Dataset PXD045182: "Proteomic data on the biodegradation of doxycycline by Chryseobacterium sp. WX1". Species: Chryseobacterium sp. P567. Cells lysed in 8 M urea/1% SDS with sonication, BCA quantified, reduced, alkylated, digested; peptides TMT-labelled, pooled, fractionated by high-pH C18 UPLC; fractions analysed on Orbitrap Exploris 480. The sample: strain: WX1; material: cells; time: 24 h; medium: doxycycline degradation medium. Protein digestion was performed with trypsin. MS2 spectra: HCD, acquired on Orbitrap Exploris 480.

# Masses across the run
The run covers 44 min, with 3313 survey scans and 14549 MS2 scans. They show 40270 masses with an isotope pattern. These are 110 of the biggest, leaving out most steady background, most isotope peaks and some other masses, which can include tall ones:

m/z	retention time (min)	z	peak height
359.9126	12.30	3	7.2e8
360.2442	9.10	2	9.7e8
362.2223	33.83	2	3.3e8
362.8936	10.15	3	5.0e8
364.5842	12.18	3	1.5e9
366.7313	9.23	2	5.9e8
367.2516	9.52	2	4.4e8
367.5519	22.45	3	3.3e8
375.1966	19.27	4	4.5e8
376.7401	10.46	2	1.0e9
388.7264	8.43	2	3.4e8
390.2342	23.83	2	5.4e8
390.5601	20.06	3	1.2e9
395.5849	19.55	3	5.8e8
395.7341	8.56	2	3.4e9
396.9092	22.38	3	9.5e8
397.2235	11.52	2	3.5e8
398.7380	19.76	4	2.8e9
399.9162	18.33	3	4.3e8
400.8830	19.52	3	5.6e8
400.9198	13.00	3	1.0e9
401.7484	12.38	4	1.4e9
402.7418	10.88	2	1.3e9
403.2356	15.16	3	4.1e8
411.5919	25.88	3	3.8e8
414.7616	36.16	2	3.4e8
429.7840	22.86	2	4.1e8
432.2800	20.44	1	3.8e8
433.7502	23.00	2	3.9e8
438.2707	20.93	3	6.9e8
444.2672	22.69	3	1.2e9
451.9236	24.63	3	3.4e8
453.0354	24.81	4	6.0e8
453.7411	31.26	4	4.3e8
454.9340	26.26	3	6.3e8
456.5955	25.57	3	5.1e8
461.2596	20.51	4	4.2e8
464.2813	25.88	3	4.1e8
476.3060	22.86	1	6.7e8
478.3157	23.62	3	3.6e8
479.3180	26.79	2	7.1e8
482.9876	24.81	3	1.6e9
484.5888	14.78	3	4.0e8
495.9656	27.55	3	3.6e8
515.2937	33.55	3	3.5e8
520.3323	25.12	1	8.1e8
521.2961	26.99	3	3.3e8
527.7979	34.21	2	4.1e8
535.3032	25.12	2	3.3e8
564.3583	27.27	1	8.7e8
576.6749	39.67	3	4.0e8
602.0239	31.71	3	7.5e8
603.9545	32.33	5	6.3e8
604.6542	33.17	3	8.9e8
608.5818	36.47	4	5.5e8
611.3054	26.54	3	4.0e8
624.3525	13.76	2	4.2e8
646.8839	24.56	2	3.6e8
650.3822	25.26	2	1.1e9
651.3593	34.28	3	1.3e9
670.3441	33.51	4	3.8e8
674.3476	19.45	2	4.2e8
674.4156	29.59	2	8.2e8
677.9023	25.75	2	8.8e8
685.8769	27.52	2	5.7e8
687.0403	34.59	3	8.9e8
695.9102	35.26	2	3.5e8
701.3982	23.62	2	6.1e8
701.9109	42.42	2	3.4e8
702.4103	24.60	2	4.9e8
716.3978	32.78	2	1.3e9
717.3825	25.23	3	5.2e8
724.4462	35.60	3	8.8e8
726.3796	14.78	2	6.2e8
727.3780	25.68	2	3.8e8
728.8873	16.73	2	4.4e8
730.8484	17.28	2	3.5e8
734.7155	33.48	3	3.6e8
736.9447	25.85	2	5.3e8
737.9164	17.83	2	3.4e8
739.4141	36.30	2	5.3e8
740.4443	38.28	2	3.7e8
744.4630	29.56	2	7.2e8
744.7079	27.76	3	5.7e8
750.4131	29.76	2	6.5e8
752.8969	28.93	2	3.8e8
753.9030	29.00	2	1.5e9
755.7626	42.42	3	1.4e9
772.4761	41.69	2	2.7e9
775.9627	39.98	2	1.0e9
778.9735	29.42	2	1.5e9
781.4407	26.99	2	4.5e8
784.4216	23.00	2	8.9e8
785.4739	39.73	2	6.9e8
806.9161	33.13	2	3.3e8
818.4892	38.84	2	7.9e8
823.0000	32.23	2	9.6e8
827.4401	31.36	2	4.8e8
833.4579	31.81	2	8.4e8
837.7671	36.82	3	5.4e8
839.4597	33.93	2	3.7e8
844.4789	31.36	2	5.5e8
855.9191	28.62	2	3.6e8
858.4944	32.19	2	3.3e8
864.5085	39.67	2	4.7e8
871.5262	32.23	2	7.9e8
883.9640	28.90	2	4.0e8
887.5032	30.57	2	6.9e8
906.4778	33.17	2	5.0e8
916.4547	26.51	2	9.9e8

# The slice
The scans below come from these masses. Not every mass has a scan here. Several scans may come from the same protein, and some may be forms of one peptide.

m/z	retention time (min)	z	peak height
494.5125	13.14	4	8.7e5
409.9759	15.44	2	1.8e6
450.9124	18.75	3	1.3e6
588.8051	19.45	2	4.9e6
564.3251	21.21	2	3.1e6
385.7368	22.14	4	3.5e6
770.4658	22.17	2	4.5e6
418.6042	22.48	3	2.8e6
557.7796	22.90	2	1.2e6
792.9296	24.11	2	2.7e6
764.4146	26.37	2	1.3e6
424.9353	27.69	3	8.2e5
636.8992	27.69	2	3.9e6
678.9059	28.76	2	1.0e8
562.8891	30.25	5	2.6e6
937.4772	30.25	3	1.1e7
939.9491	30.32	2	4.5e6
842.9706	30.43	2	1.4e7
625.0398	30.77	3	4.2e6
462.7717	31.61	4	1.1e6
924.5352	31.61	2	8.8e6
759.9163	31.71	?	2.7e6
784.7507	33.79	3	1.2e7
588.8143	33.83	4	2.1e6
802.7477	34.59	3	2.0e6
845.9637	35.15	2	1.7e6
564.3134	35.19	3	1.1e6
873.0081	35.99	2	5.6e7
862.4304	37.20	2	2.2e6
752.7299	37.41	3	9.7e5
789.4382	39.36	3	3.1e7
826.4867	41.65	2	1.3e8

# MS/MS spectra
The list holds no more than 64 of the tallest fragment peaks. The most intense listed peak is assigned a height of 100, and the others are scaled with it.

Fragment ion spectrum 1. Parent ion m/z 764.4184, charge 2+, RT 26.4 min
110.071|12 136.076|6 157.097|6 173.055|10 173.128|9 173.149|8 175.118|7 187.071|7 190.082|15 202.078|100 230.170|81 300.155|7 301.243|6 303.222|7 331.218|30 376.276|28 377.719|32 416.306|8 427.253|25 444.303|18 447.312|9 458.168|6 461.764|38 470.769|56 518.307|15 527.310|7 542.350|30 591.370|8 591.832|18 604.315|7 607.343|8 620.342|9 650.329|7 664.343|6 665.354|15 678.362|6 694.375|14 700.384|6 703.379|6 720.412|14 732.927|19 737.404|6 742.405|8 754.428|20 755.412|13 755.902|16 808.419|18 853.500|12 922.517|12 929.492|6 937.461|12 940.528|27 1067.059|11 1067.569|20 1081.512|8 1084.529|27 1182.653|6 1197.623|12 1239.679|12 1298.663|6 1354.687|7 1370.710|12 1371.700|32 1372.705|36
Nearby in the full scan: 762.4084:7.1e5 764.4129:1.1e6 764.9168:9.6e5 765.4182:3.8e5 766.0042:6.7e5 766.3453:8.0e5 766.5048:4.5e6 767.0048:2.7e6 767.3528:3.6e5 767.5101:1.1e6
Assignments:
376.276 y1 +K(+229.16)
447.312 y2 +A
607.343 y3 +C(+57.02)
694.375 y4 +S
808.419 y5 +N
937.461 y6 +E
1084.529 y7 +F
1197.623 y8 +I
331.218 b1 +(+229.16)-T
444.303 b2 +I
591.370 b3 +F
720.412 b4 +E
1081.512 b7 +NSC(+57.02)
303.222 a1
416.306 a2
755.412 precursor-H2O^2+
755.902 precursor-NH3^2+
230.170 cleaved tag
Peptide call: (+229.16)-TIFENSC(+57.02)AK(+229.16)
ID confidence: very strong, 98%
Source protein: Cytochrome C (EG352_13855, A0AAD0YXA3, Chryseobacterium indologenes)

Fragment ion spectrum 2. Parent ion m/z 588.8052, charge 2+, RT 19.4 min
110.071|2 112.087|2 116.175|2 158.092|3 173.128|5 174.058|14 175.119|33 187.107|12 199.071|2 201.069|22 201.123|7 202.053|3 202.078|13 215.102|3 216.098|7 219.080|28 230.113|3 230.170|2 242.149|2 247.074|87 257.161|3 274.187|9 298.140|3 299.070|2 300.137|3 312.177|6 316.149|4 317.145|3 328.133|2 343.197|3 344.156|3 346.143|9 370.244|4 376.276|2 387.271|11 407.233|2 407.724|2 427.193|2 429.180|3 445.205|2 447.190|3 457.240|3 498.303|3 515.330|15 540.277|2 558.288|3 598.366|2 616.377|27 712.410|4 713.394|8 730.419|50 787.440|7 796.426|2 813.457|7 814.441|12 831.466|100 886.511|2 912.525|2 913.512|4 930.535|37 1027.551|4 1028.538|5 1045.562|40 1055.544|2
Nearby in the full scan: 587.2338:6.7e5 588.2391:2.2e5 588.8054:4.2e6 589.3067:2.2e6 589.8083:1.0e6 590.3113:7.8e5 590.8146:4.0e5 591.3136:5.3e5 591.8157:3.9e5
Assignments:
175.119 y1 +R
274.187 y2 +V
387.271 y3 +L
515.330 y4 +Q
616.377 y5 +T
730.419 y6 +N
831.466 y7 +T
930.535 y8 +V
1045.562 y9 +D
247.074 b2 +MD
346.143 b3 +V
447.190 b4 +T
158.092 y1-NH3
257.161 y2-NH3
370.244 y3-NH3
498.303 y4-NH3
598.366 y5-H2O
712.410 y6-H2O
713.394 y6-NH3
813.457 y7-H2O
814.441 y7-NH3
407.233 y7-H2O^2+
407.724 y7-NH3^2+
912.525 y8-H2O
913.512 y8-NH3
1027.551 y9-H2O
1028.538 y9-NH3
328.133 b3-H2O
429.180 b4-H2O
219.080 a2
173.128 internal-VT-CO
187.107 internal-DV-CO
201.123 internal-VT
215.102 internal-DV
216.098 internal-TN
230.113 internal-TQ
242.149 internal-QL
298.140 internal-DVT-H2O
316.149 internal-DVT
317.145 internal-TNT
343.197 internal-TQL
344.156 internal-NTQ
445.205 internal-TNTQ
457.240 internal-NTQL
112.087 R-NH3 immonium
Peptide call: MDVTNTQLVR
ID confidence: very strong, 99%
Source protein: NAD-dependent epimerase/dehydratase family protein (EU348_09110, A0A411DLU0, Chryseobacterium indologenes)

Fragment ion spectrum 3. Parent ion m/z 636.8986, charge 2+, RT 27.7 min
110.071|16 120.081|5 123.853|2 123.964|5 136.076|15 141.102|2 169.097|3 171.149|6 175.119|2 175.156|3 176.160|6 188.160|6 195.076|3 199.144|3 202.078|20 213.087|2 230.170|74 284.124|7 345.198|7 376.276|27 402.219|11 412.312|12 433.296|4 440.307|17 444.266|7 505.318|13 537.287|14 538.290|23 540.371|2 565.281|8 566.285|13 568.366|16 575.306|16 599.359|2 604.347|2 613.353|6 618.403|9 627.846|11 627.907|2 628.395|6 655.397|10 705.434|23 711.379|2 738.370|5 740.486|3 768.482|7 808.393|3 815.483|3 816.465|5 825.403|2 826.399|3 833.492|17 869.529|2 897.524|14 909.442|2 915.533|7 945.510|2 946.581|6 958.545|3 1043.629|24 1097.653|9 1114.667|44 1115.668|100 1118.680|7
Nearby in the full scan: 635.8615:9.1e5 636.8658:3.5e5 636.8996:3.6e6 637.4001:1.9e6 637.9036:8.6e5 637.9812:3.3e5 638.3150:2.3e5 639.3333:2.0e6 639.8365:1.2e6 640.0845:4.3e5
Assignments:
376.276 y1 +K(+229.16)
505.318 y2 +E
618.403 y3 +L
705.434 y4 +S
833.492 y5 +Q
946.581 y6 +I
440.307 b2 +(+229.16)-PI
568.366 b3 +Q
655.397 b4 +S
768.482 b5 +L
897.524 b6 +E
815.483 y5-H2O
816.465 y5-NH3
412.312 a2
540.371 a3
740.486 a5
869.529 a6
230.170 cleaved tag
Peptide call: (+229.16)-PIQSLEK(+229.16)
ID confidence: strong, 95%
Source protein: Transcription elongation protein SprT (AOB46_14520, A0A0N1KTJ3, Chryseobacterium indologenes)

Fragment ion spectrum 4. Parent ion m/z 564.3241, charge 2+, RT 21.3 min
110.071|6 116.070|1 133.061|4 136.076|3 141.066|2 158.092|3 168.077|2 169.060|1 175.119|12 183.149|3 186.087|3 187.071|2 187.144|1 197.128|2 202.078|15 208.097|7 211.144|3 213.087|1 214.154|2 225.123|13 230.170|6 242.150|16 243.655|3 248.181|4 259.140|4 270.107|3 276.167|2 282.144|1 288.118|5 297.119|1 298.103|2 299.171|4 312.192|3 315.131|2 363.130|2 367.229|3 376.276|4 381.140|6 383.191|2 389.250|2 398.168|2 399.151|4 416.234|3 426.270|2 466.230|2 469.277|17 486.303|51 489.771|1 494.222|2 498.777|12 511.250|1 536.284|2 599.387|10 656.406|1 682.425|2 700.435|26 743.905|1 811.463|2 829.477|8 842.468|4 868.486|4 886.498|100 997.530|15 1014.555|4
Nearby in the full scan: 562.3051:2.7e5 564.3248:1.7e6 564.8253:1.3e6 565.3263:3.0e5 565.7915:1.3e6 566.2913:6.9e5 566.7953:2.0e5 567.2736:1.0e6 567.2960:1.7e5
Assignments:
175.119 y1 +R
276.167 y2 +T
389.250 y3 +L
486.303 y4 +P
599.387 y5 +I
700.435 y6 +T
829.477 y7 +E
886.498 y8 +G
1014.555 y9 +Q
242.150 b2 +LQ
299.171 b3 +G
158.092 y1-NH3
259.140 y2-NH3
469.277 y4-NH3
682.425 y6-H2O
811.463 y7-H2O
868.486 y8-H2O
997.530 y9-NH3
498.777 y9-H2O^2+
225.123 b2-NH3
282.144 b3-NH3
511.250 b5-H2O
214.154 a2
169.060 internal-GE-H2O
183.149 internal-IP-CO
186.087 internal-QG
187.071 internal-GE
211.144 internal-IP
270.107 internal-GET-H2O
288.118 internal-GET
297.119 internal-QGE-H2O
312.192 internal-TIP
315.131 internal-QGE
Peptide call: LQGETIPLTR
ID confidence: very strong, 99%
Source protein: Radical SAM protein (EU348_19090, A0A411DS49, Chryseobacterium indologenes)

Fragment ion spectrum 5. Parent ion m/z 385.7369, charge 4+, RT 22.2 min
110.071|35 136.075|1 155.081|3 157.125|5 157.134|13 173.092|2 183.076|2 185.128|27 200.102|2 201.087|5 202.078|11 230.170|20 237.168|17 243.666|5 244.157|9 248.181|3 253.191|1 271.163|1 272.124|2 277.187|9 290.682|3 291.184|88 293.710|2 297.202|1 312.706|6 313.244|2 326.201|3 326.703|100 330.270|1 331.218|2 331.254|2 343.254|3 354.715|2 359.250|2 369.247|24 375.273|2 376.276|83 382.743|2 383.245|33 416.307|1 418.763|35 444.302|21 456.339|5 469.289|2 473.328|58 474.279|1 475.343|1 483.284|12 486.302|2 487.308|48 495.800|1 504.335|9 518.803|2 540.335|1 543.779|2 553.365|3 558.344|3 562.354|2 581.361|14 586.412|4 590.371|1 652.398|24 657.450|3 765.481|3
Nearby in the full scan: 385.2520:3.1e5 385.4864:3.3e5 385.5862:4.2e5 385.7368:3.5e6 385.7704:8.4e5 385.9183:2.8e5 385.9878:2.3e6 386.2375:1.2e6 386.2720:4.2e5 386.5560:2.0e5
Assignments:
376.276 y1 +K(+229.16)
504.335 y2 +Q
331.218 b1 +(+229.16)-T
444.302 b2 +L
581.361 b3 +H
291.184 b3^2+
652.398 b4 +A
326.703 b4^2+
765.481 b5 +I
383.245 b5^2+
418.763 b6^2+ +A
483.284 b7^2+ +E
518.803 b8^2+ +A
359.250 y1-NH3
487.308 y2-NH3
244.157 y2-NH3^2+
558.344 y3-NH3
474.279 b7-H2O^2+
416.307 a2
553.365 a3
157.134 internal-AI-CO
173.092 internal-AE-CO
183.076 internal-AE-H2O
185.128 internal-AI
200.102 internal-AQ
201.087 internal-AE
272.124 internal-AEA
110.071 H immonium
230.170 cleaved tag
Peptide call: (+229.16)-TLHAIAEAQK(+229.16)
ID confidence: very strong, 99%
Source protein: Protein RecA (recA, A0A411DKG0, Chryseobacterium indologenes)

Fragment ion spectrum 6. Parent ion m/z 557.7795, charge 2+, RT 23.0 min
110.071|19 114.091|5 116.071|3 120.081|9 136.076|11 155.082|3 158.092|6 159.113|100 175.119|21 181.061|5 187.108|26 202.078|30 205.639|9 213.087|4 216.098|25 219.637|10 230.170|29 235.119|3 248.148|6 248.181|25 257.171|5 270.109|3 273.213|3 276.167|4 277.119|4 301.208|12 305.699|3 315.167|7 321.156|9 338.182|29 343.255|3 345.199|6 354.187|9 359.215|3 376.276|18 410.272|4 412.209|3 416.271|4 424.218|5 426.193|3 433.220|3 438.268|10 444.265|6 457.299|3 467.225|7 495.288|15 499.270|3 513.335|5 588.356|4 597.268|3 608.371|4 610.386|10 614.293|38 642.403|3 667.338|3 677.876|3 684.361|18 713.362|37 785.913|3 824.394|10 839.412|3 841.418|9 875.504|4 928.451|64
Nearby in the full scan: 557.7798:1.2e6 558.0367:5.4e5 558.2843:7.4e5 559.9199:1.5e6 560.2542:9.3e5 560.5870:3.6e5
Assignments:
175.119 y1 +R
338.182 y2 +Y
467.225 y3 +E
614.293 y4 +F
713.362 y5 +V
841.418 y6 +Q
928.451 y7 +S
187.108 b2 +SV
158.092 y1-NH3
321.156 y2-NH3
597.268 y4-NH3
824.394 y6-NH3
412.209 y6-H2O^2+
159.113 a2
216.098 internal-SQ
277.119 internal-FE
315.167 internal-VSQ
120.081 F immonium
136.076 Y immonium
Peptide call: SVSQVFEYR
ID confidence: very strong, 99%
Source protein: a variant or close relative of Gliding motility protein GldM (EU348_15010, A0A411DQ30, Chryseobacterium indologenes)

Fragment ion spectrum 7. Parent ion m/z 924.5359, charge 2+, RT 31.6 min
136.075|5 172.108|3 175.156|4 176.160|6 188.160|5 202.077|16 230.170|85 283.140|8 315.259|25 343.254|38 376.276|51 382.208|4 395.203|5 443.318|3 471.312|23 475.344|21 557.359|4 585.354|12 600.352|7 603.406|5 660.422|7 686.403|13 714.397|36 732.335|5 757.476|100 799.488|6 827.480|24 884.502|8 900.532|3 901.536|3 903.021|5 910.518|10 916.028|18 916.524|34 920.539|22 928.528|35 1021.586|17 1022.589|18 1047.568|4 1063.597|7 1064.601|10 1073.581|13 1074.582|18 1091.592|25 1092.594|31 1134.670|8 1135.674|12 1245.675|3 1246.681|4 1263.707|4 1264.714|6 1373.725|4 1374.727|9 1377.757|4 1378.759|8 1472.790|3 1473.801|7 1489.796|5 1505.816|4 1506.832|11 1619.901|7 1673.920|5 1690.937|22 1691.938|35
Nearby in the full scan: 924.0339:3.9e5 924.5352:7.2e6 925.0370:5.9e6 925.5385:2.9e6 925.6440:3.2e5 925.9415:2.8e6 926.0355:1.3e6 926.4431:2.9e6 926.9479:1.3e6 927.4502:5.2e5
Assignments:
376.276 y1 +K(+229.16)
475.344 y2 +V
603.406 y3 +Q
660.422 y4 +G
757.476 y5 +P
920.539 y6 +Y
1021.586 y7 +T
1134.670 y8 +L
1263.707 y9 +E
1377.757 y10 +N
1505.816 y11 +Q
343.254 b1 +(+229.16)-I
471.312 b2 +Q
585.354 b3 +N
714.397 b4 +E
827.480 b5 +L
928.528 b6 +T
1091.592 b7 +Y
1245.675 b9 +PG
1373.725 b10 +Q
1472.790 b11 +V
1246.681 y9-NH3
910.518 b6-H2O
1073.581 b7-H2O
315.259 a1
443.318 a2
557.359 a3
686.403 a4
799.488 a5
900.532 a6
1063.597 a7
916.028 precursor-NH3^2+
283.140 internal-PGQ
382.208 internal-PGQV
136.075 Y immonium
230.170 cleaved tag
901.536 a6 iso1
916.524 precursor-NH3^2+ iso1
1022.589 y7 iso1
1092.594 b7 iso1
1264.714 y9 iso1
Peptide call: (+229.16)-IQNELTYPGQVK(+229.16)
ID confidence: very strong, 99%
Source protein: Ribonuclease Y (rny, A0A411DLU8, Chryseobacterium indologenes)

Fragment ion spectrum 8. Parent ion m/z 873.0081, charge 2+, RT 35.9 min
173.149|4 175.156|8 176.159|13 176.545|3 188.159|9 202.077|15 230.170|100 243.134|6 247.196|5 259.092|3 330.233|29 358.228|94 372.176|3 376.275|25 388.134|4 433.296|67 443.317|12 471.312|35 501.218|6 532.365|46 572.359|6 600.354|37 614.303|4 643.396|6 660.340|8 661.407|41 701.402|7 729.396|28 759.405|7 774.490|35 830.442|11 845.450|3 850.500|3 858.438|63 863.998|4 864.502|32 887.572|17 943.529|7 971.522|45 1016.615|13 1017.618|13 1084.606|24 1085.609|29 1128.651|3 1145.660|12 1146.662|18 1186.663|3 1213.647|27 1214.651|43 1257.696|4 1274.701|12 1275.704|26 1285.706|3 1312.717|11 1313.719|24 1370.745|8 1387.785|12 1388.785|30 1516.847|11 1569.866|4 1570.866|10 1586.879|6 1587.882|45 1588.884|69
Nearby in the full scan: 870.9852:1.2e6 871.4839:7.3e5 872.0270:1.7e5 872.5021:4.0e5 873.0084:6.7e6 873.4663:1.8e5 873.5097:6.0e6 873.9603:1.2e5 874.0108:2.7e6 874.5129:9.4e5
Assignments:
376.275 y1 +K(+229.16)
433.296 y2 +G
532.365 y3 +V
661.407 y4 +E
774.490 y5 +I
887.572 y6 +I
1016.615 y7 +E
1145.660 y8 +E
1274.701 y9 +E
1387.785 y10 +I
358.228 b1 +(+229.16)-Q
471.312 b2 +I
600.354 b3 +E
729.396 b4 +E
858.438 b5 +E
971.522 b6 +I
1084.606 b7 +I
1213.647 b8 +E
1312.717 b9 +V
643.396 y4-H2O
330.233 a1
443.317 a2
572.359 a3
701.402 a4
830.442 a5
943.529 a6
863.998 precursor-H2O^2+
243.134 internal-IE
259.092 internal-EE
372.176 internal-IEE
388.134 internal-EEE
501.218 internal-IEEE
230.170 cleaved tag
1017.618 y7 iso1
1085.609 b7 iso1
Peptide call: (+229.16)-QIEEEIIEVGK(+229.16)
ID confidence: very strong, 99%
Source protein: Ribonuclease Y (rny, A0A411DLU8, Chryseobacterium indologenes)

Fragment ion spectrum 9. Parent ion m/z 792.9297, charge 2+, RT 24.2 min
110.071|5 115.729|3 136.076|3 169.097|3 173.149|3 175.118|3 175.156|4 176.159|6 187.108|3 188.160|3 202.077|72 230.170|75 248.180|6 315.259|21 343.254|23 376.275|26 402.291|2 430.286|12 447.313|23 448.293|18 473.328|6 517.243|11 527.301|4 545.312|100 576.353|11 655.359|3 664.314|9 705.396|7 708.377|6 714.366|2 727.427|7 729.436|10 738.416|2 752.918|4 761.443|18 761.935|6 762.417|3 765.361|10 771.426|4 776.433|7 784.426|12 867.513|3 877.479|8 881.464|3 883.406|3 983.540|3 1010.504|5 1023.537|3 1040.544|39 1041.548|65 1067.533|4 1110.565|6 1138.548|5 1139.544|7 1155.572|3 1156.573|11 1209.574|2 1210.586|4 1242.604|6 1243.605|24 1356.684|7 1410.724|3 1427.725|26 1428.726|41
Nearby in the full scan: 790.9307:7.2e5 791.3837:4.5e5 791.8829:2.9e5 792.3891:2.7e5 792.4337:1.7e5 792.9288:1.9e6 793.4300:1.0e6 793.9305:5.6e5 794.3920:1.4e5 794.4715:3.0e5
Assignments:
376.275 y1 +K(+229.16)
447.313 y2 +A
576.353 y3 +E
705.396 y4 +E
776.433 y5 +A
877.479 y6 +T
1040.544 y7 +Y
1155.572 y8 +N(+0.98)
1242.604 y9 +S
343.254 b1 +(+229.16)-I
430.286 b2 +S
545.312 b3 +N(+0.98)
708.377 b4 +Y
1138.548 b8
1209.574 b9 +A
527.301 b3-H2O
315.259 a1
402.291 a2
136.076 Y immonium
230.170 cleaved tag
1139.544 b8 iso1
Peptide call: (+229.16)-ISN(+0.98)YTAEEAK(+229.16)
ID confidence: very strong, 99%
Source protein: Ribonuclease Y (rny, A0A411DLU8, Chryseobacterium indologenes)

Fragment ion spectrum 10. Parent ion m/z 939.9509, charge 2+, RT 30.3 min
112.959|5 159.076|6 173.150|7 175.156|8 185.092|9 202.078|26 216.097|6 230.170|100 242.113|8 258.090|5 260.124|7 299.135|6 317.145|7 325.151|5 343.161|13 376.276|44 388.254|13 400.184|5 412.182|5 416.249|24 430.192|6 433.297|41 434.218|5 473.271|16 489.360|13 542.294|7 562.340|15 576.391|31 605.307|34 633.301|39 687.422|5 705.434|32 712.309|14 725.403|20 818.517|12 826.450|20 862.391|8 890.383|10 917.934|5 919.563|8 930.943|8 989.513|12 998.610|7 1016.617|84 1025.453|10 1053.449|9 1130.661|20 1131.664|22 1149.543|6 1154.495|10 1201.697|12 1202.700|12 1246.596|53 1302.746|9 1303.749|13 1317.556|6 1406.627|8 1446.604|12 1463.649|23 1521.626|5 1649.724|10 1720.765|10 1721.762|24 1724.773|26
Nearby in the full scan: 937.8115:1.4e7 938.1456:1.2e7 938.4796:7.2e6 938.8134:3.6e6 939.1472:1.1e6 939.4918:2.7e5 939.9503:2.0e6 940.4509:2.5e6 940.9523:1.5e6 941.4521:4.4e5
Assignments:
376.276 y1 +K(+229.16)
433.297 y2 +G
562.340 y3 +E
725.403 y4 +Y
826.450 y5 +T
989.513 y6 +Y
1149.543 y7 +C(+57.02)
1246.596 y8 +P
1406.627 y9 +C(+57.02)
1463.649 y10 +G
416.249 b1 +(+229.16)-W
473.271 b2 +G
633.301 b3 +C(+57.02)
890.383 b5 +PC(+57.02)
1053.449 b6 +Y
1154.495 b7 +T
1317.556 b8 +Y
1446.604 b9 +E
388.254 a1
605.307 a3
862.391 a5
1025.453 a6
930.943 precursor-H2O^2+
258.090 internal-C(+57.02)P
230.170 cleaved tag
Peptide call: (+229.16)-WGC(+57.02)PC(+57.02)YTYEGK(+229.16)
ID confidence: very strong, 99%
Source protein: YdhG-like domain-containing protein (EU348_08120, A0A411DLA0, Chryseobacterium indologenes)

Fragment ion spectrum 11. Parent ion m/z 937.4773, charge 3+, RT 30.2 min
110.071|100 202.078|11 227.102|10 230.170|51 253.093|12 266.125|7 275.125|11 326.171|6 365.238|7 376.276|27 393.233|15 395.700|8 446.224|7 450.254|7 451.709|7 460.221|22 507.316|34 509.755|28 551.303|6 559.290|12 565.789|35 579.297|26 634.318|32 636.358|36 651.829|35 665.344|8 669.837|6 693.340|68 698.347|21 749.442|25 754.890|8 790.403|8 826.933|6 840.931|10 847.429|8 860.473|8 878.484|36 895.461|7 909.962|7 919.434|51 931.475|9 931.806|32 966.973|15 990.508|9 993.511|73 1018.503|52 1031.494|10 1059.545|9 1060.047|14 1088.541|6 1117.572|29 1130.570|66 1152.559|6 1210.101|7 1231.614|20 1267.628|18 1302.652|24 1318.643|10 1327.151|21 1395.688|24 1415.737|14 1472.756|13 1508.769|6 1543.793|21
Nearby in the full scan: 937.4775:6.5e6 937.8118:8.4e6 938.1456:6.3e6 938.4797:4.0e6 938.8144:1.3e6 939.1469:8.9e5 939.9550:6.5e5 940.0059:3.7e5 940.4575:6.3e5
Assignments:
376.276 y1 +K(+229.16)
507.316 y2 +M
636.358 y3 +E
749.442 y4 +I
878.484 y5 +E
993.511 y6 +D
1130.570 y7 +H
565.789 y7^2+
1267.628 y8 +H
634.318 y8^2+
669.837 y9^2+ +A
1395.688 y10 +G
698.347 y10^2+
1508.769 y11 +I
754.890 y11^2+
847.429 y13^2+ +NA
1059.545 y17^2+
393.233 b1 +(+229.16)-Y
450.254 b2 +G
579.297 b3 +E
693.340 b4 +N
919.434 b6 +PE
1018.503 b7 +V
1117.572 b8 +V
1231.614 b9 +N
1302.652 b10 +A
1415.737 b11 +I
1472.756 b12 +G
1543.793 b13 +A
840.931 b14^2+ +H
966.973 b16^2+ +HD
1031.494 b17^2+ +E
1152.559 b19^2+ +IE
860.473 y5-H2O
365.238 a1
551.303 a3
665.344 a4
990.508 a7
931.475 precursor-H2O^3+
931.806 precursor-NH3^3+
227.102 internal-PE
253.093 internal-HD
266.125 internal-GAH
275.125 internal-HH
326.171 internal-PEV
110.071 H immonium
230.170 cleaved tag
1060.047 y17^2+ iso1
Peptide call: (+229.16)-YGENPEVVNAIGAHHDEIEMK(+229.16)
ID confidence: very strong, 99%
Source protein: Ribonuclease Y (rny, A0A411DLU8, Chryseobacterium indologenes)

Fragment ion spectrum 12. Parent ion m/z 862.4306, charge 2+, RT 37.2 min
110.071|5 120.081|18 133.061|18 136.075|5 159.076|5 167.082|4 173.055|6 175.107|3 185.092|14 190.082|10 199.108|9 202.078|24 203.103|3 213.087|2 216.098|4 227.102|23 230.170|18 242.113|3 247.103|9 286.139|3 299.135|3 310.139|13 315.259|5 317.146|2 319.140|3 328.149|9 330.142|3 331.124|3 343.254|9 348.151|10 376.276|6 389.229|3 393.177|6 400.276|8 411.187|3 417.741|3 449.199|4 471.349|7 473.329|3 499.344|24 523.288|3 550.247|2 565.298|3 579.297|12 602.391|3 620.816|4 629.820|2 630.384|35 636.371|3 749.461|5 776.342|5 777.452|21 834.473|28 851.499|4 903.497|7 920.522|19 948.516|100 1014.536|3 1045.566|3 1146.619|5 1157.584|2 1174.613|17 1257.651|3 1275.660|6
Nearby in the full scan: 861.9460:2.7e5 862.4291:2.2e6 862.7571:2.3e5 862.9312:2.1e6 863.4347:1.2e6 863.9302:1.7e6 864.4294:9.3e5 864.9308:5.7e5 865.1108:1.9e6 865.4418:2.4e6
Assignments:
133.061 y1 +N
190.082 y2 +G
247.103 y3 +G
348.151 y4 +T
449.199 y5 +T
550.247 y6 +T
776.342 y8 +PE
343.254 b1 +(+229.16)-I
400.276 b2 +G
499.344 b3 +V
630.384 b4 +M
777.452 b5 +F
834.473 b6 +G
948.516 b7 +N
1045.566 b8 +P
1174.613 b9 +E
1275.660 b10 +T
173.055 y2-NH3
330.142 y4-H2O
331.124 y4-NH3
1157.584 b9-NH3
1257.651 b10-H2O
315.259 a1
471.349 a3
602.391 a4
749.461 a5
920.522 a7
1146.619 a9
159.076 internal-TG
175.107 internal-TT-CO
185.092 internal-TT-H2O
199.108 internal-PE-CO
203.103 internal-TT
216.098 internal-TGG
227.102 internal-PE
310.139 internal-PET-H2O
317.146 internal-TTGG
319.140 internal-FGN
328.149 internal-PET
120.081 F immonium
230.170 cleaved tag
Peptide call: (+229.16)-IGVMFGNPETTTGGN
ID confidence: very strong, 99%
Source protein: Protein RecA (recA, A0A411DKG0, Chryseobacterium indologenes)

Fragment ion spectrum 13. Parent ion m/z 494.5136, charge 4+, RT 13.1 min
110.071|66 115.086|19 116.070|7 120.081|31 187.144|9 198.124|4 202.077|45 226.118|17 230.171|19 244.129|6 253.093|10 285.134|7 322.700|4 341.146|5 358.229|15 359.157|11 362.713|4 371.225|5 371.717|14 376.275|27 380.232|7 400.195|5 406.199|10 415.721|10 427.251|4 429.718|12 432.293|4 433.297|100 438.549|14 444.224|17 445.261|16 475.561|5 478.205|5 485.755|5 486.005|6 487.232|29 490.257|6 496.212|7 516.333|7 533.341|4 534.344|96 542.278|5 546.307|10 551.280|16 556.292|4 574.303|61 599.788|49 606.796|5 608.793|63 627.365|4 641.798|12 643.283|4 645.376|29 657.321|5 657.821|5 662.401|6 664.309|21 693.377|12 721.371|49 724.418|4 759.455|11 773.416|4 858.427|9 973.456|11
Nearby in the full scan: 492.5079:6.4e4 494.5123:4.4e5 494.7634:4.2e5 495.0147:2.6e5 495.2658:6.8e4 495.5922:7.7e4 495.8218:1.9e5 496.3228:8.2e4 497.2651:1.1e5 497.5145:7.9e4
Assignments:
376.275 y1 +K(+229.16)
433.297 y2 +G
534.344 y3 +T
662.401 y4 +Q
759.455 y5 +P
380.232 y5^2+
551.280 b7^2+
608.793 b8^2+ +D
406.199 b8^3+
657.321 b9^2+ +P
438.549 b9^3+
516.333 y3-H2O
645.376 y4-NH3
322.700 y4-H2O^2+
371.225 y5-H2O^2+
371.717 y5-NH3^2+
542.278 b7-H2O^2+
599.788 b8-H2O^2+
490.257 precursor-NH3^4+
198.124 internal-PQ-CO
226.118 internal-PQ
253.093 internal-HD
285.134 internal-FH
341.146 internal-DPQ
110.071 H immonium
120.081 F immonium
230.171 cleaved tag
657.821 b9^2+ iso1
Peptide call: QSEFHDK(+229.16)DPQTGK(+229.16)
ID confidence: very strong, 99%
Source protein: Gliding motility protein GldM (EU348_15010, A0A411DQ30, Chryseobacterium indologenes)

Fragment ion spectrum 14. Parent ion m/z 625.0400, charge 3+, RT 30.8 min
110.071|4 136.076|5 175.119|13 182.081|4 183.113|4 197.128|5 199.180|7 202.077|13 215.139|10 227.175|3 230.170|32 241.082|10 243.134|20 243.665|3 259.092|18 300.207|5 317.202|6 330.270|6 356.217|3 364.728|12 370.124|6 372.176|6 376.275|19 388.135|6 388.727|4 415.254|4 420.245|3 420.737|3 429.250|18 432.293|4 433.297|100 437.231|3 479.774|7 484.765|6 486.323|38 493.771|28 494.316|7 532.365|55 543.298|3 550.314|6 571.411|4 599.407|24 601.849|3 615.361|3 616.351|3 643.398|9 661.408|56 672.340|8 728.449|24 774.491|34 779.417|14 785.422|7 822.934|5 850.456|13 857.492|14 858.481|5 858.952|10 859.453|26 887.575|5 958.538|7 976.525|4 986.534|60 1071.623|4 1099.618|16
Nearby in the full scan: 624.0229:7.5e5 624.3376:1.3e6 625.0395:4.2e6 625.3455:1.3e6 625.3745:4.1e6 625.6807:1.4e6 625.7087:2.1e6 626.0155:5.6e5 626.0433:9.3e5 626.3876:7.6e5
Against scan 8, this peptide measures about 128.10 Da heavier. Shared peaks include scan 8's y1, y2, y3, y4, y5 and y6. Shifted by that mass: scan 8's b1 to 486.323 (b2 here), b2 to 599.407 (b3 here), b3 to 728.449 (b4 here), b4 to 857.492 (b5 here), b5 to 986.534 (b6 here).
Assignments:
376.275 y1 +K(+229.16)
433.297 y2 +G
532.365 y3 +V
661.408 y4 +E
774.491 y5 +I
887.575 y6 +I
486.323 b2 +K(+229.16)Q
243.665 b2^2+
599.407 b3 +I
300.207 b3^2+
728.449 b4 +E
364.728 b4^2+
857.492 b5 +E
429.250 b5^2+
986.534 b6 +E
493.771 b6^2+
1099.618 b7 +I
550.314 b7^2+
643.398 y4-H2O
356.217 b4-NH3^2+
420.245 b5-H2O^2+
420.737 b5-NH3^2+
484.765 b6-H2O^2+
330.270 a1
571.411 a3
958.538 a6
1071.623 a7
199.180 internal-II-CO
215.139 internal-IE-CO
227.175 internal-II
241.082 internal-EE-H2O
243.134 internal-IE
259.092 internal-EE
370.124 internal-EEE-H2O
372.176 internal-IEE
388.135 internal-EEE
230.170 cleaved tag
Peptide call: K(+229.16)QIEEEIIEVGK(+229.16)
ID confidence: very strong, 98%
Source protein: Ribonuclease Y (rny, A0A411DLU8, Chryseobacterium indologenes)

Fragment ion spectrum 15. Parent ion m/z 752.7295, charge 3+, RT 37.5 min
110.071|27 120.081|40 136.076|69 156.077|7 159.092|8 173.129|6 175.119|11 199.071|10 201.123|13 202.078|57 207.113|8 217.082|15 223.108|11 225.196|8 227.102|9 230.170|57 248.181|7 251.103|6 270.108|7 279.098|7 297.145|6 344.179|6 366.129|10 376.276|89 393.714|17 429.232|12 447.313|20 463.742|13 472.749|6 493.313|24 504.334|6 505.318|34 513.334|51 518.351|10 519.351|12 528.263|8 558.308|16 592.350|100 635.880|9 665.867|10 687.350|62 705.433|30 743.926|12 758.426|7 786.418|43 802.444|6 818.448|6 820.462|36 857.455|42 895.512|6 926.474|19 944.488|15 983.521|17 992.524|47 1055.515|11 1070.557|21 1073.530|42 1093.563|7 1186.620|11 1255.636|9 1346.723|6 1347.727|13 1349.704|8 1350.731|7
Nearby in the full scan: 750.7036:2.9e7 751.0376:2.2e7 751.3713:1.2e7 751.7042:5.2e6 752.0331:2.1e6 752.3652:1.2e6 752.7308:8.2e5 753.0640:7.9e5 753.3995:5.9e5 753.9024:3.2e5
Assignments:
376.276 y1 +K(+229.16)
505.318 y2 +E
592.350 y3 +S
705.433 y4 +I
820.462 y5 +D
983.521 y6 +Y
1070.557 y7 +S
558.308 b3 +(+229.16)-VND
687.350 b4 +E
786.418 b5 +V
857.455 b6 +A
944.488 b7 +S
1073.530 b8 +Q(+0.98)
1186.620 b9 +L
802.444 y5-H2O
926.474 b7-H2O
1055.515 b8-H2O
1255.636 b10-H2O
758.426 a5
173.129 internal-LS-CO
199.071 internal-SQ(+0.98)-H2O
201.123 internal-LS
217.082 internal-SQ(+0.98)
223.108 internal-SY-CO
251.103 internal-SY
279.098 internal-YD
366.129 internal-SYD
136.076 Y immonium
230.170 cleaved tag
Peptide call: (+229.16)-VNDEVASQ(+0.98)LSYDISEK(+229.16)
ID confidence: very strong, 98%
Source protein: Ribonuclease Y (rny, A0A411DLU8, Chryseobacterium indologenes)

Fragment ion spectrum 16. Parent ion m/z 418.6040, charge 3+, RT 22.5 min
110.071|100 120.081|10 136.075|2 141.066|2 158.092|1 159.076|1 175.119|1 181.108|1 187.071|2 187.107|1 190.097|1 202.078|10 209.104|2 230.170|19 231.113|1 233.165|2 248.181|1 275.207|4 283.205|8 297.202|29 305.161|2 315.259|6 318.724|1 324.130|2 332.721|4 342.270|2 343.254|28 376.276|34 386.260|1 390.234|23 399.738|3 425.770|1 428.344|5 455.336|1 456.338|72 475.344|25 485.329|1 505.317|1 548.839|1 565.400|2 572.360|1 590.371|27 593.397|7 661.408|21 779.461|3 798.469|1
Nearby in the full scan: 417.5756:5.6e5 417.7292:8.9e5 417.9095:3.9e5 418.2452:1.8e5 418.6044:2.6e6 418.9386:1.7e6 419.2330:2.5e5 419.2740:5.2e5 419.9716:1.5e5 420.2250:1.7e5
Assignments:
376.276 y1 +K(+229.16)
475.344 y2 +V
590.371 y3 +D
661.408 y4 +A
798.469 y5 +H
399.738 y5^2+
343.254 b1 +(+229.16)-I
456.338 b2 +I
593.397 b3 +H
297.202 b3^2+
332.721 b4^2+ +A
779.461 b5 +D
390.234 b5^2+
572.360 y3-H2O
315.259 a1
428.344 a2
565.400 a3
159.076 internal-AD-CO
181.108 internal-HA-CO
187.071 internal-AD
209.104 internal-HA
324.130 internal-HAD
110.071 H immonium
230.170 cleaved tag
Peptide call: (+229.16)-IIHADVK(+229.16)
ID confidence: very strong, 99%
Source protein: Aminoglycoside phosphotransferase family protein (EU348_10160, A0A411DMD0, Chryseobacterium indologenes)

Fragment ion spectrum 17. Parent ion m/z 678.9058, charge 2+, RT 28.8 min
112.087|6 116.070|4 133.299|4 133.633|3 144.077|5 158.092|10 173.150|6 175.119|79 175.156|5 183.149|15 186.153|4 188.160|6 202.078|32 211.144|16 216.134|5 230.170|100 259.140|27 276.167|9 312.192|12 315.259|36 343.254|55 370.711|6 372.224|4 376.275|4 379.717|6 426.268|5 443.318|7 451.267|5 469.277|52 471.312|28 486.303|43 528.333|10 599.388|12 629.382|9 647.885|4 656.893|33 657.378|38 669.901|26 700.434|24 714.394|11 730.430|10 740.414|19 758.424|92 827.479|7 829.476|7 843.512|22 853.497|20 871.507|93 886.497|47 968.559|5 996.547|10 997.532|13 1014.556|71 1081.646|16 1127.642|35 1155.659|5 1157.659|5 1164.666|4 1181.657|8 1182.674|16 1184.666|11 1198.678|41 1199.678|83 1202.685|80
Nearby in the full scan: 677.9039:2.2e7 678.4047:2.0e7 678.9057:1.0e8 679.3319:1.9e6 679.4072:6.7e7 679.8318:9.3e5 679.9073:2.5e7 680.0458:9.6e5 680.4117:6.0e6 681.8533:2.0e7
Against scan 4, the neutral mass is about 229.16 Da heavier. Recurring here: that scan's y1, y2, y4, y5, y6, y7, y8 and y9. Shifted by that mass: that scan's b2 to 471.312, b3 to 528.333.
Assignments:
175.119 y1 +R
276.167 y2 +T
486.303 y4 +PL
599.388 y5 +I
700.434 y6 +T
829.476 y7 +E
886.497 y8 +G
1014.556 y9 +Q
343.254 b1 +(+229.16)-L
471.312 b2 +Q
528.333 b3 +G
657.378 b4 +E
758.424 b5 +T
871.507 b6 +I
968.559 b7 +P
1081.646 b8 +L
158.092 y1-NH3
259.140 y2-NH3
372.224 y3-NH3
469.277 y4-NH3
996.547 y9-H2O
997.532 y9-NH3
740.414 b5-H2O
853.497 b6-H2O
315.259 a1
443.318 a2
629.382 a4
730.430 a5
843.512 a6
669.901 precursor-H2O^2+
183.149 internal-IP-CO
211.144 internal-IP
312.192 internal-TIP
112.087 R-NH3 immonium
230.170 cleaved tag
Peptide call: (+229.16)-LQGETIPLTR
ID confidence: very strong, 99%
Source protein: Radical SAM protein (EU348_19090, A0A411DS49, Chryseobacterium indologenes)

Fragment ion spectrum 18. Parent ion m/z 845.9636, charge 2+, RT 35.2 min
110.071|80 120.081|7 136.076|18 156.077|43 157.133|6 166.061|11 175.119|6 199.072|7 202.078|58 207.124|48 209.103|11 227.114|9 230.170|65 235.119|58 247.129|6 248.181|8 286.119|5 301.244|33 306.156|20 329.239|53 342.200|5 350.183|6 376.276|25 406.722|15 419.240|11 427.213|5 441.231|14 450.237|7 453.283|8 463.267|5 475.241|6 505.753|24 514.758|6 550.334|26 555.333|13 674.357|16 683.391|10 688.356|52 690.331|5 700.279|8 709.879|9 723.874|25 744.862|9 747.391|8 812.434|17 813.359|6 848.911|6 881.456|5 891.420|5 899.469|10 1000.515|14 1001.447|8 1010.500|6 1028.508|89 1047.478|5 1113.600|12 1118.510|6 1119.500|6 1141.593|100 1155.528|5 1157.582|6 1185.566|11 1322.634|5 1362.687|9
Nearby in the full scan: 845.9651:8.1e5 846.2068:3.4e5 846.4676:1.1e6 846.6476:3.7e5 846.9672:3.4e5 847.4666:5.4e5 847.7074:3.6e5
Assignments:
453.283 y4
550.334 y5 +P
1362.687 y12
329.239 b1 +(+229.16)-V
555.333 b3 +PE
683.391 b4 +Q
812.434 b5 +E
899.469 b6 +S
1028.508 b7 +E
1141.593 b8 +L
688.356 b10^2+ +PH
723.874 b11^2+ +A
881.456 b6-H2O
1010.500 b7-H2O
301.244 a1
1000.515 a7
1113.600 a8
207.124 internal-PH-CO
209.103 internal-HA
235.119 internal-PH
306.156 internal-PHA
419.240 internal-LPHA
700.279 internal-PEQESE
110.071 H immonium
230.170 cleaved tag
Peptide call: (+229.16)-VPEQESELPHALL
ID confidence: very strong, 99%
Source protein: Ribonuclease Y (rny, A0A411DLU8, Chryseobacterium indologenes)

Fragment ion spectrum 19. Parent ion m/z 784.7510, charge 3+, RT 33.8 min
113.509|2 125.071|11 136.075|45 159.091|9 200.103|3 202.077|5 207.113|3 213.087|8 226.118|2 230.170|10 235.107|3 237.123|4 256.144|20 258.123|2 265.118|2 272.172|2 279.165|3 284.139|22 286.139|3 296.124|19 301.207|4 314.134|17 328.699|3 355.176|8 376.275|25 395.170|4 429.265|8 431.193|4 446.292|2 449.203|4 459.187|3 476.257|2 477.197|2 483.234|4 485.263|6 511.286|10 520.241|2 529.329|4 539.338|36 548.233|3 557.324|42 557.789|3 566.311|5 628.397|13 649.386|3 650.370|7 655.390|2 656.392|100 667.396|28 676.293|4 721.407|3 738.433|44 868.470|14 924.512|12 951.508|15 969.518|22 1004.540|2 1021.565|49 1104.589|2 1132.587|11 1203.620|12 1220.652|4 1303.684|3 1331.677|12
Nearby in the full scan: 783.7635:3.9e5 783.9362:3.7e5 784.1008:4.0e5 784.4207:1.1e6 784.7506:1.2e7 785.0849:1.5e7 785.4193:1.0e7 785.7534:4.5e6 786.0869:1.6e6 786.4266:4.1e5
Assignments:
376.275 y1 +K(+229.16)
539.338 y2 +Y
667.396 y3 +Q
738.433 y4 +A
924.512 y5 +W
1021.565 y6 +P
511.286 y6^2+
1220.652 y8 +AQ
301.207 b1 +(+229.16)-A
429.265 b2 +Q
557.324 b3 +Q
656.392 b4 +V
868.470 b6 +PD
969.518 b7 +T
1132.587 b8 +Y
1203.620 b9 +A
1331.677 b10 +Q
649.386 y3-H2O
650.370 y3-NH3
721.407 y4-NH3
1004.540 y6-NH3
951.508 b7-H2O
529.329 a3
628.397 a4
1104.589 a8
1303.684 a10
200.103 internal-AQ
207.113 internal-YA-CO
213.087 internal-PD
226.118 internal-QP
235.107 internal-YA
237.123 internal-TY-CO
256.144 internal-PW-CO
258.123 internal-WA
265.118 internal-TY
284.139 internal-PW
296.124 internal-PDT-H2O
314.134 internal-PDT
355.176 internal-PWA
477.197 internal-PDTY
483.234 internal-AQPW
548.233 internal-PDTYA
676.293 internal-PDTYAQ
136.075 Y immonium
159.091 W immonium
230.170 cleaved tag
Peptide call: (+229.16)-AQQVPDTYAQPWAQYK(+229.16)
ID confidence: very strong, 99%
Source protein: Gliding motility protein GldM (EU348_15010, A0A411DQ30, Chryseobacterium indologenes)

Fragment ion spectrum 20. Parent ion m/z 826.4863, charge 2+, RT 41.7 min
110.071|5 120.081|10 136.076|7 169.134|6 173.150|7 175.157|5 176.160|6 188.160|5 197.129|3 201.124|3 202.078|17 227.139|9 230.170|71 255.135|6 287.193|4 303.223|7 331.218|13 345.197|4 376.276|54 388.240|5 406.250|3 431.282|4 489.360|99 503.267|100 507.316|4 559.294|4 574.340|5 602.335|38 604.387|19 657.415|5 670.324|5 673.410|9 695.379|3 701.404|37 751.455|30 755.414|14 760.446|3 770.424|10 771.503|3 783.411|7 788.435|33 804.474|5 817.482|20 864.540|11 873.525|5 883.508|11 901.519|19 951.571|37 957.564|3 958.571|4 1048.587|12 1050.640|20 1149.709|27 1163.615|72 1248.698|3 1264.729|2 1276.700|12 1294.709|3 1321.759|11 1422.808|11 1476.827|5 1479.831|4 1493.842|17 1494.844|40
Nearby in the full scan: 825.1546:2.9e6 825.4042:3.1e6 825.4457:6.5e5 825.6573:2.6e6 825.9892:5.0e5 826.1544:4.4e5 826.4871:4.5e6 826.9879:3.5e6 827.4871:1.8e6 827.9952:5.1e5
Assignments: no ion series assigned
Peptide call: unassigned

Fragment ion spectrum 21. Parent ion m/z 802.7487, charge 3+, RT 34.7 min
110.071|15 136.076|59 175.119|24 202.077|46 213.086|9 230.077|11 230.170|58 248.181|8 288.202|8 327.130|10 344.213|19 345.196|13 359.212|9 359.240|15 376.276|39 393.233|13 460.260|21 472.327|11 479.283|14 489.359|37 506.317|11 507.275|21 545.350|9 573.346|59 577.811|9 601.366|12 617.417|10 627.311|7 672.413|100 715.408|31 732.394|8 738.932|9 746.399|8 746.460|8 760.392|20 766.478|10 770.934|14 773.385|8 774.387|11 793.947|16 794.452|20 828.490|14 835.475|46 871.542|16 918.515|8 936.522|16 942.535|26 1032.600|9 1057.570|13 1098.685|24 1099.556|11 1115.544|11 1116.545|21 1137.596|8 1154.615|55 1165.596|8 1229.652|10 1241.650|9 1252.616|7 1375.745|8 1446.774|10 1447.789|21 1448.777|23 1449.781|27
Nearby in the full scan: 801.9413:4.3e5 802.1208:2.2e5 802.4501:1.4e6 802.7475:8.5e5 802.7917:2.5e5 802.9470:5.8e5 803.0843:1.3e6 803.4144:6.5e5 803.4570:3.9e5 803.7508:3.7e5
Assignments:
175.119 y1 +R
288.202 y2 +I
359.240 y3 +A
472.327 y4 +L
601.366 y5 +E
715.408 y6 +N
828.490 y7 +L
942.535 y8 +N
1057.570 y9 +D
1154.615 y10 +P
577.811 y10^2+
1241.650 y11 +S
359.212 b1 +(+229.16)-E
460.260 b2 +T
573.346 b3 +I
672.413 b4 +V
835.475 b5 +Y
936.522 b6 +T
1165.596 b8 +NN(+0.98)
1252.616 b9 +S
1137.596 y10-NH3
918.515 b6-H2O
545.350 a3
213.086 internal-PD
230.077 internal-NN(+0.98)
327.130 internal-PDN
136.076 Y immonium
230.170 cleaved tag
Peptide call: (+229.16)-ETIVYTNN(+0.98)SPDNLNELAIR
ID confidence: moderate, 65%
Also possible: (+229.16)-ETIVYTN(+0.98)NSPDNLNELAIR [very weak, 35%]
Source protein: M1 family peptidase (EU348_19955, A0A411DSI4, Chryseobacterium indologenes)

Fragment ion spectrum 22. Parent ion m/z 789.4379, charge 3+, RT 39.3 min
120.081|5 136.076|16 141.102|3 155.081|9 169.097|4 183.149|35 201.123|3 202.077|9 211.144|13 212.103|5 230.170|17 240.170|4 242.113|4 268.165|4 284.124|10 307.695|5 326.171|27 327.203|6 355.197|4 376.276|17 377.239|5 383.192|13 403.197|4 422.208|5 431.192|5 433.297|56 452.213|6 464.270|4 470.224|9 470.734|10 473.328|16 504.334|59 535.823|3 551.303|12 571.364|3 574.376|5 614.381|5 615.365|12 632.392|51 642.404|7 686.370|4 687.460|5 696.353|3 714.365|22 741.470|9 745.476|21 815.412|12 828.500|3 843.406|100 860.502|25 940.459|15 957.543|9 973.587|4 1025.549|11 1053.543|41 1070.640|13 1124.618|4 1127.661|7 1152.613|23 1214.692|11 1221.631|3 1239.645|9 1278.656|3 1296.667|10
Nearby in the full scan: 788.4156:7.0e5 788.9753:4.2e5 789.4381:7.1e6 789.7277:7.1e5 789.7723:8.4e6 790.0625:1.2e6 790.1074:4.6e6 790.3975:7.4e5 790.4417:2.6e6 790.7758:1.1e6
Assignments: no ion series assigned
Peptide call: unassigned

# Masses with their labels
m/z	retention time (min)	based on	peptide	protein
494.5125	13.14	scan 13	QSEFHDK(+229.16)DPQTGK(+229.16)	Gliding motility protein GldM (A0A411DQ30)
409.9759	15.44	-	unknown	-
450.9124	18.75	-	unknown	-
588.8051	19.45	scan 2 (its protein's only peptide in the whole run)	MDVTNTQLVR	NAD-dependent epimerase/dehydratase family protein (A0A411DLU0) (rests on one peptide)
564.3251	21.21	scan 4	LQGETIPLTR	Radical SAM protein (A0A411DS49)
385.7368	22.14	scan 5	(+229.16)-TLHAIAEAQK(+229.16)	recA
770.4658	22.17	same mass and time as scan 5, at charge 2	(+229.16)-TLHAIAEAQK(+229.16)	recA
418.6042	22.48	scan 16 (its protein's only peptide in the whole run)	(+229.16)-IIHADVK(+229.16)	Aminoglycoside phosphotransferase family protein (A0A411DMD0) (rests on one peptide)
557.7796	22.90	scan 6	SVSQVFEYR	a variant or close relative of Gliding motility protein GldM (A0A411DQ30)
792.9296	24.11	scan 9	(+229.16)-ISN(+0.98)YTAEEAK(+229.16)	rny
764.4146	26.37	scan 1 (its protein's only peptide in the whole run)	(+229.16)-TIFENSC(+57.02)AK(+229.16)	Cytochrome C (A0AAD0YXA3) (rests on one peptide)
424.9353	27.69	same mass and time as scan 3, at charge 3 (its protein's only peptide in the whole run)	(+229.16)-PIQSLEK(+229.16)	Transcription elongation protein SprT (A0A0N1KTJ3) (rests on one peptide)
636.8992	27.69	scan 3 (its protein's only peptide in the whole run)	(+229.16)-PIQSLEK(+229.16)	Transcription elongation protein SprT (A0A0N1KTJ3) (rests on one peptide)
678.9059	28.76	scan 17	(+229.16)-LQGETIPLTR	Radical SAM protein (A0A411DS49)
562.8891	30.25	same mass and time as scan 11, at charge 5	(+229.16)-YGENPEVVNAIGAHHDEIEMK(+229.16)	rny
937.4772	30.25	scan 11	(+229.16)-YGENPEVVNAIGAHHDEIEMK(+229.16)	rny
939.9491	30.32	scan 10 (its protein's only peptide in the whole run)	(+229.16)-WGC(+57.02)PC(+57.02)YTYEGK(+229.16)	YdhG-like domain-containing protein (A0A411DLA0) (rests on one peptide)
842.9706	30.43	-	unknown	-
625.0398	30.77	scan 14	K(+229.16)QIEEEIIEVGK(+229.16)	rny
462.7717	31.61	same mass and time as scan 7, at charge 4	(+229.16)-IQNELTYPGQVK(+229.16)	rny
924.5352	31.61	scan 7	(+229.16)-IQNELTYPGQVK(+229.16)	rny
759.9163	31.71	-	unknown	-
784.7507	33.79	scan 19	(+229.16)-AQQVPDTYAQPWAQYK(+229.16)	Gliding motility protein GldM (A0A411DQ30)
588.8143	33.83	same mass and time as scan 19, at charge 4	(+229.16)-AQQVPDTYAQPWAQYK(+229.16)	Gliding motility protein GldM (A0A411DQ30)
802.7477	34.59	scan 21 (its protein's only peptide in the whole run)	(+229.16)-ETIVYTNN(+0.98)SPDNLNELAIR (site uncertain)	M1 family peptidase (A0A411DSI4) (rests on one peptide)
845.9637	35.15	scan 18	(+229.16)-VPEQESELPHALL	rny
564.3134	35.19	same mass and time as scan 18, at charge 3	(+229.16)-VPEQESELPHALL	rny
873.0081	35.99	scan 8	(+229.16)-QIEEEIIEVGK(+229.16)	rny
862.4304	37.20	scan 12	(+229.16)-IGVMFGNPETTTGGN	recA
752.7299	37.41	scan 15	(+229.16)-VNDEVASQ(+0.98)LSYDISEK(+229.16)	rny
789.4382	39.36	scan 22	unknown	-
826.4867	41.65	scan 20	unknown	-

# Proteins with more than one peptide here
- Scans 5 and 12: 2 peptides of Protein RecA (recA, A0A411DKG0, Chryseobacterium indologenes). These scans cover residues 78-87 and 201-215 of its 333 residues.
- Scans 6, 13 and 19: 3 peptides of Gliding motility protein GldM (EU348_15010, A0A411DQ30, Chryseobacterium indologenes) or of its close relatives.
- Scans 7, 8, 9, 11, 14, 15 and 18: 7 peptides of Ribonuclease Y (rny, A0A411DLU8, Chryseobacterium indologenes). These scans cover residues 149-158, 295-306, 375-387, 395-415 and 481-508 of its 522 residues.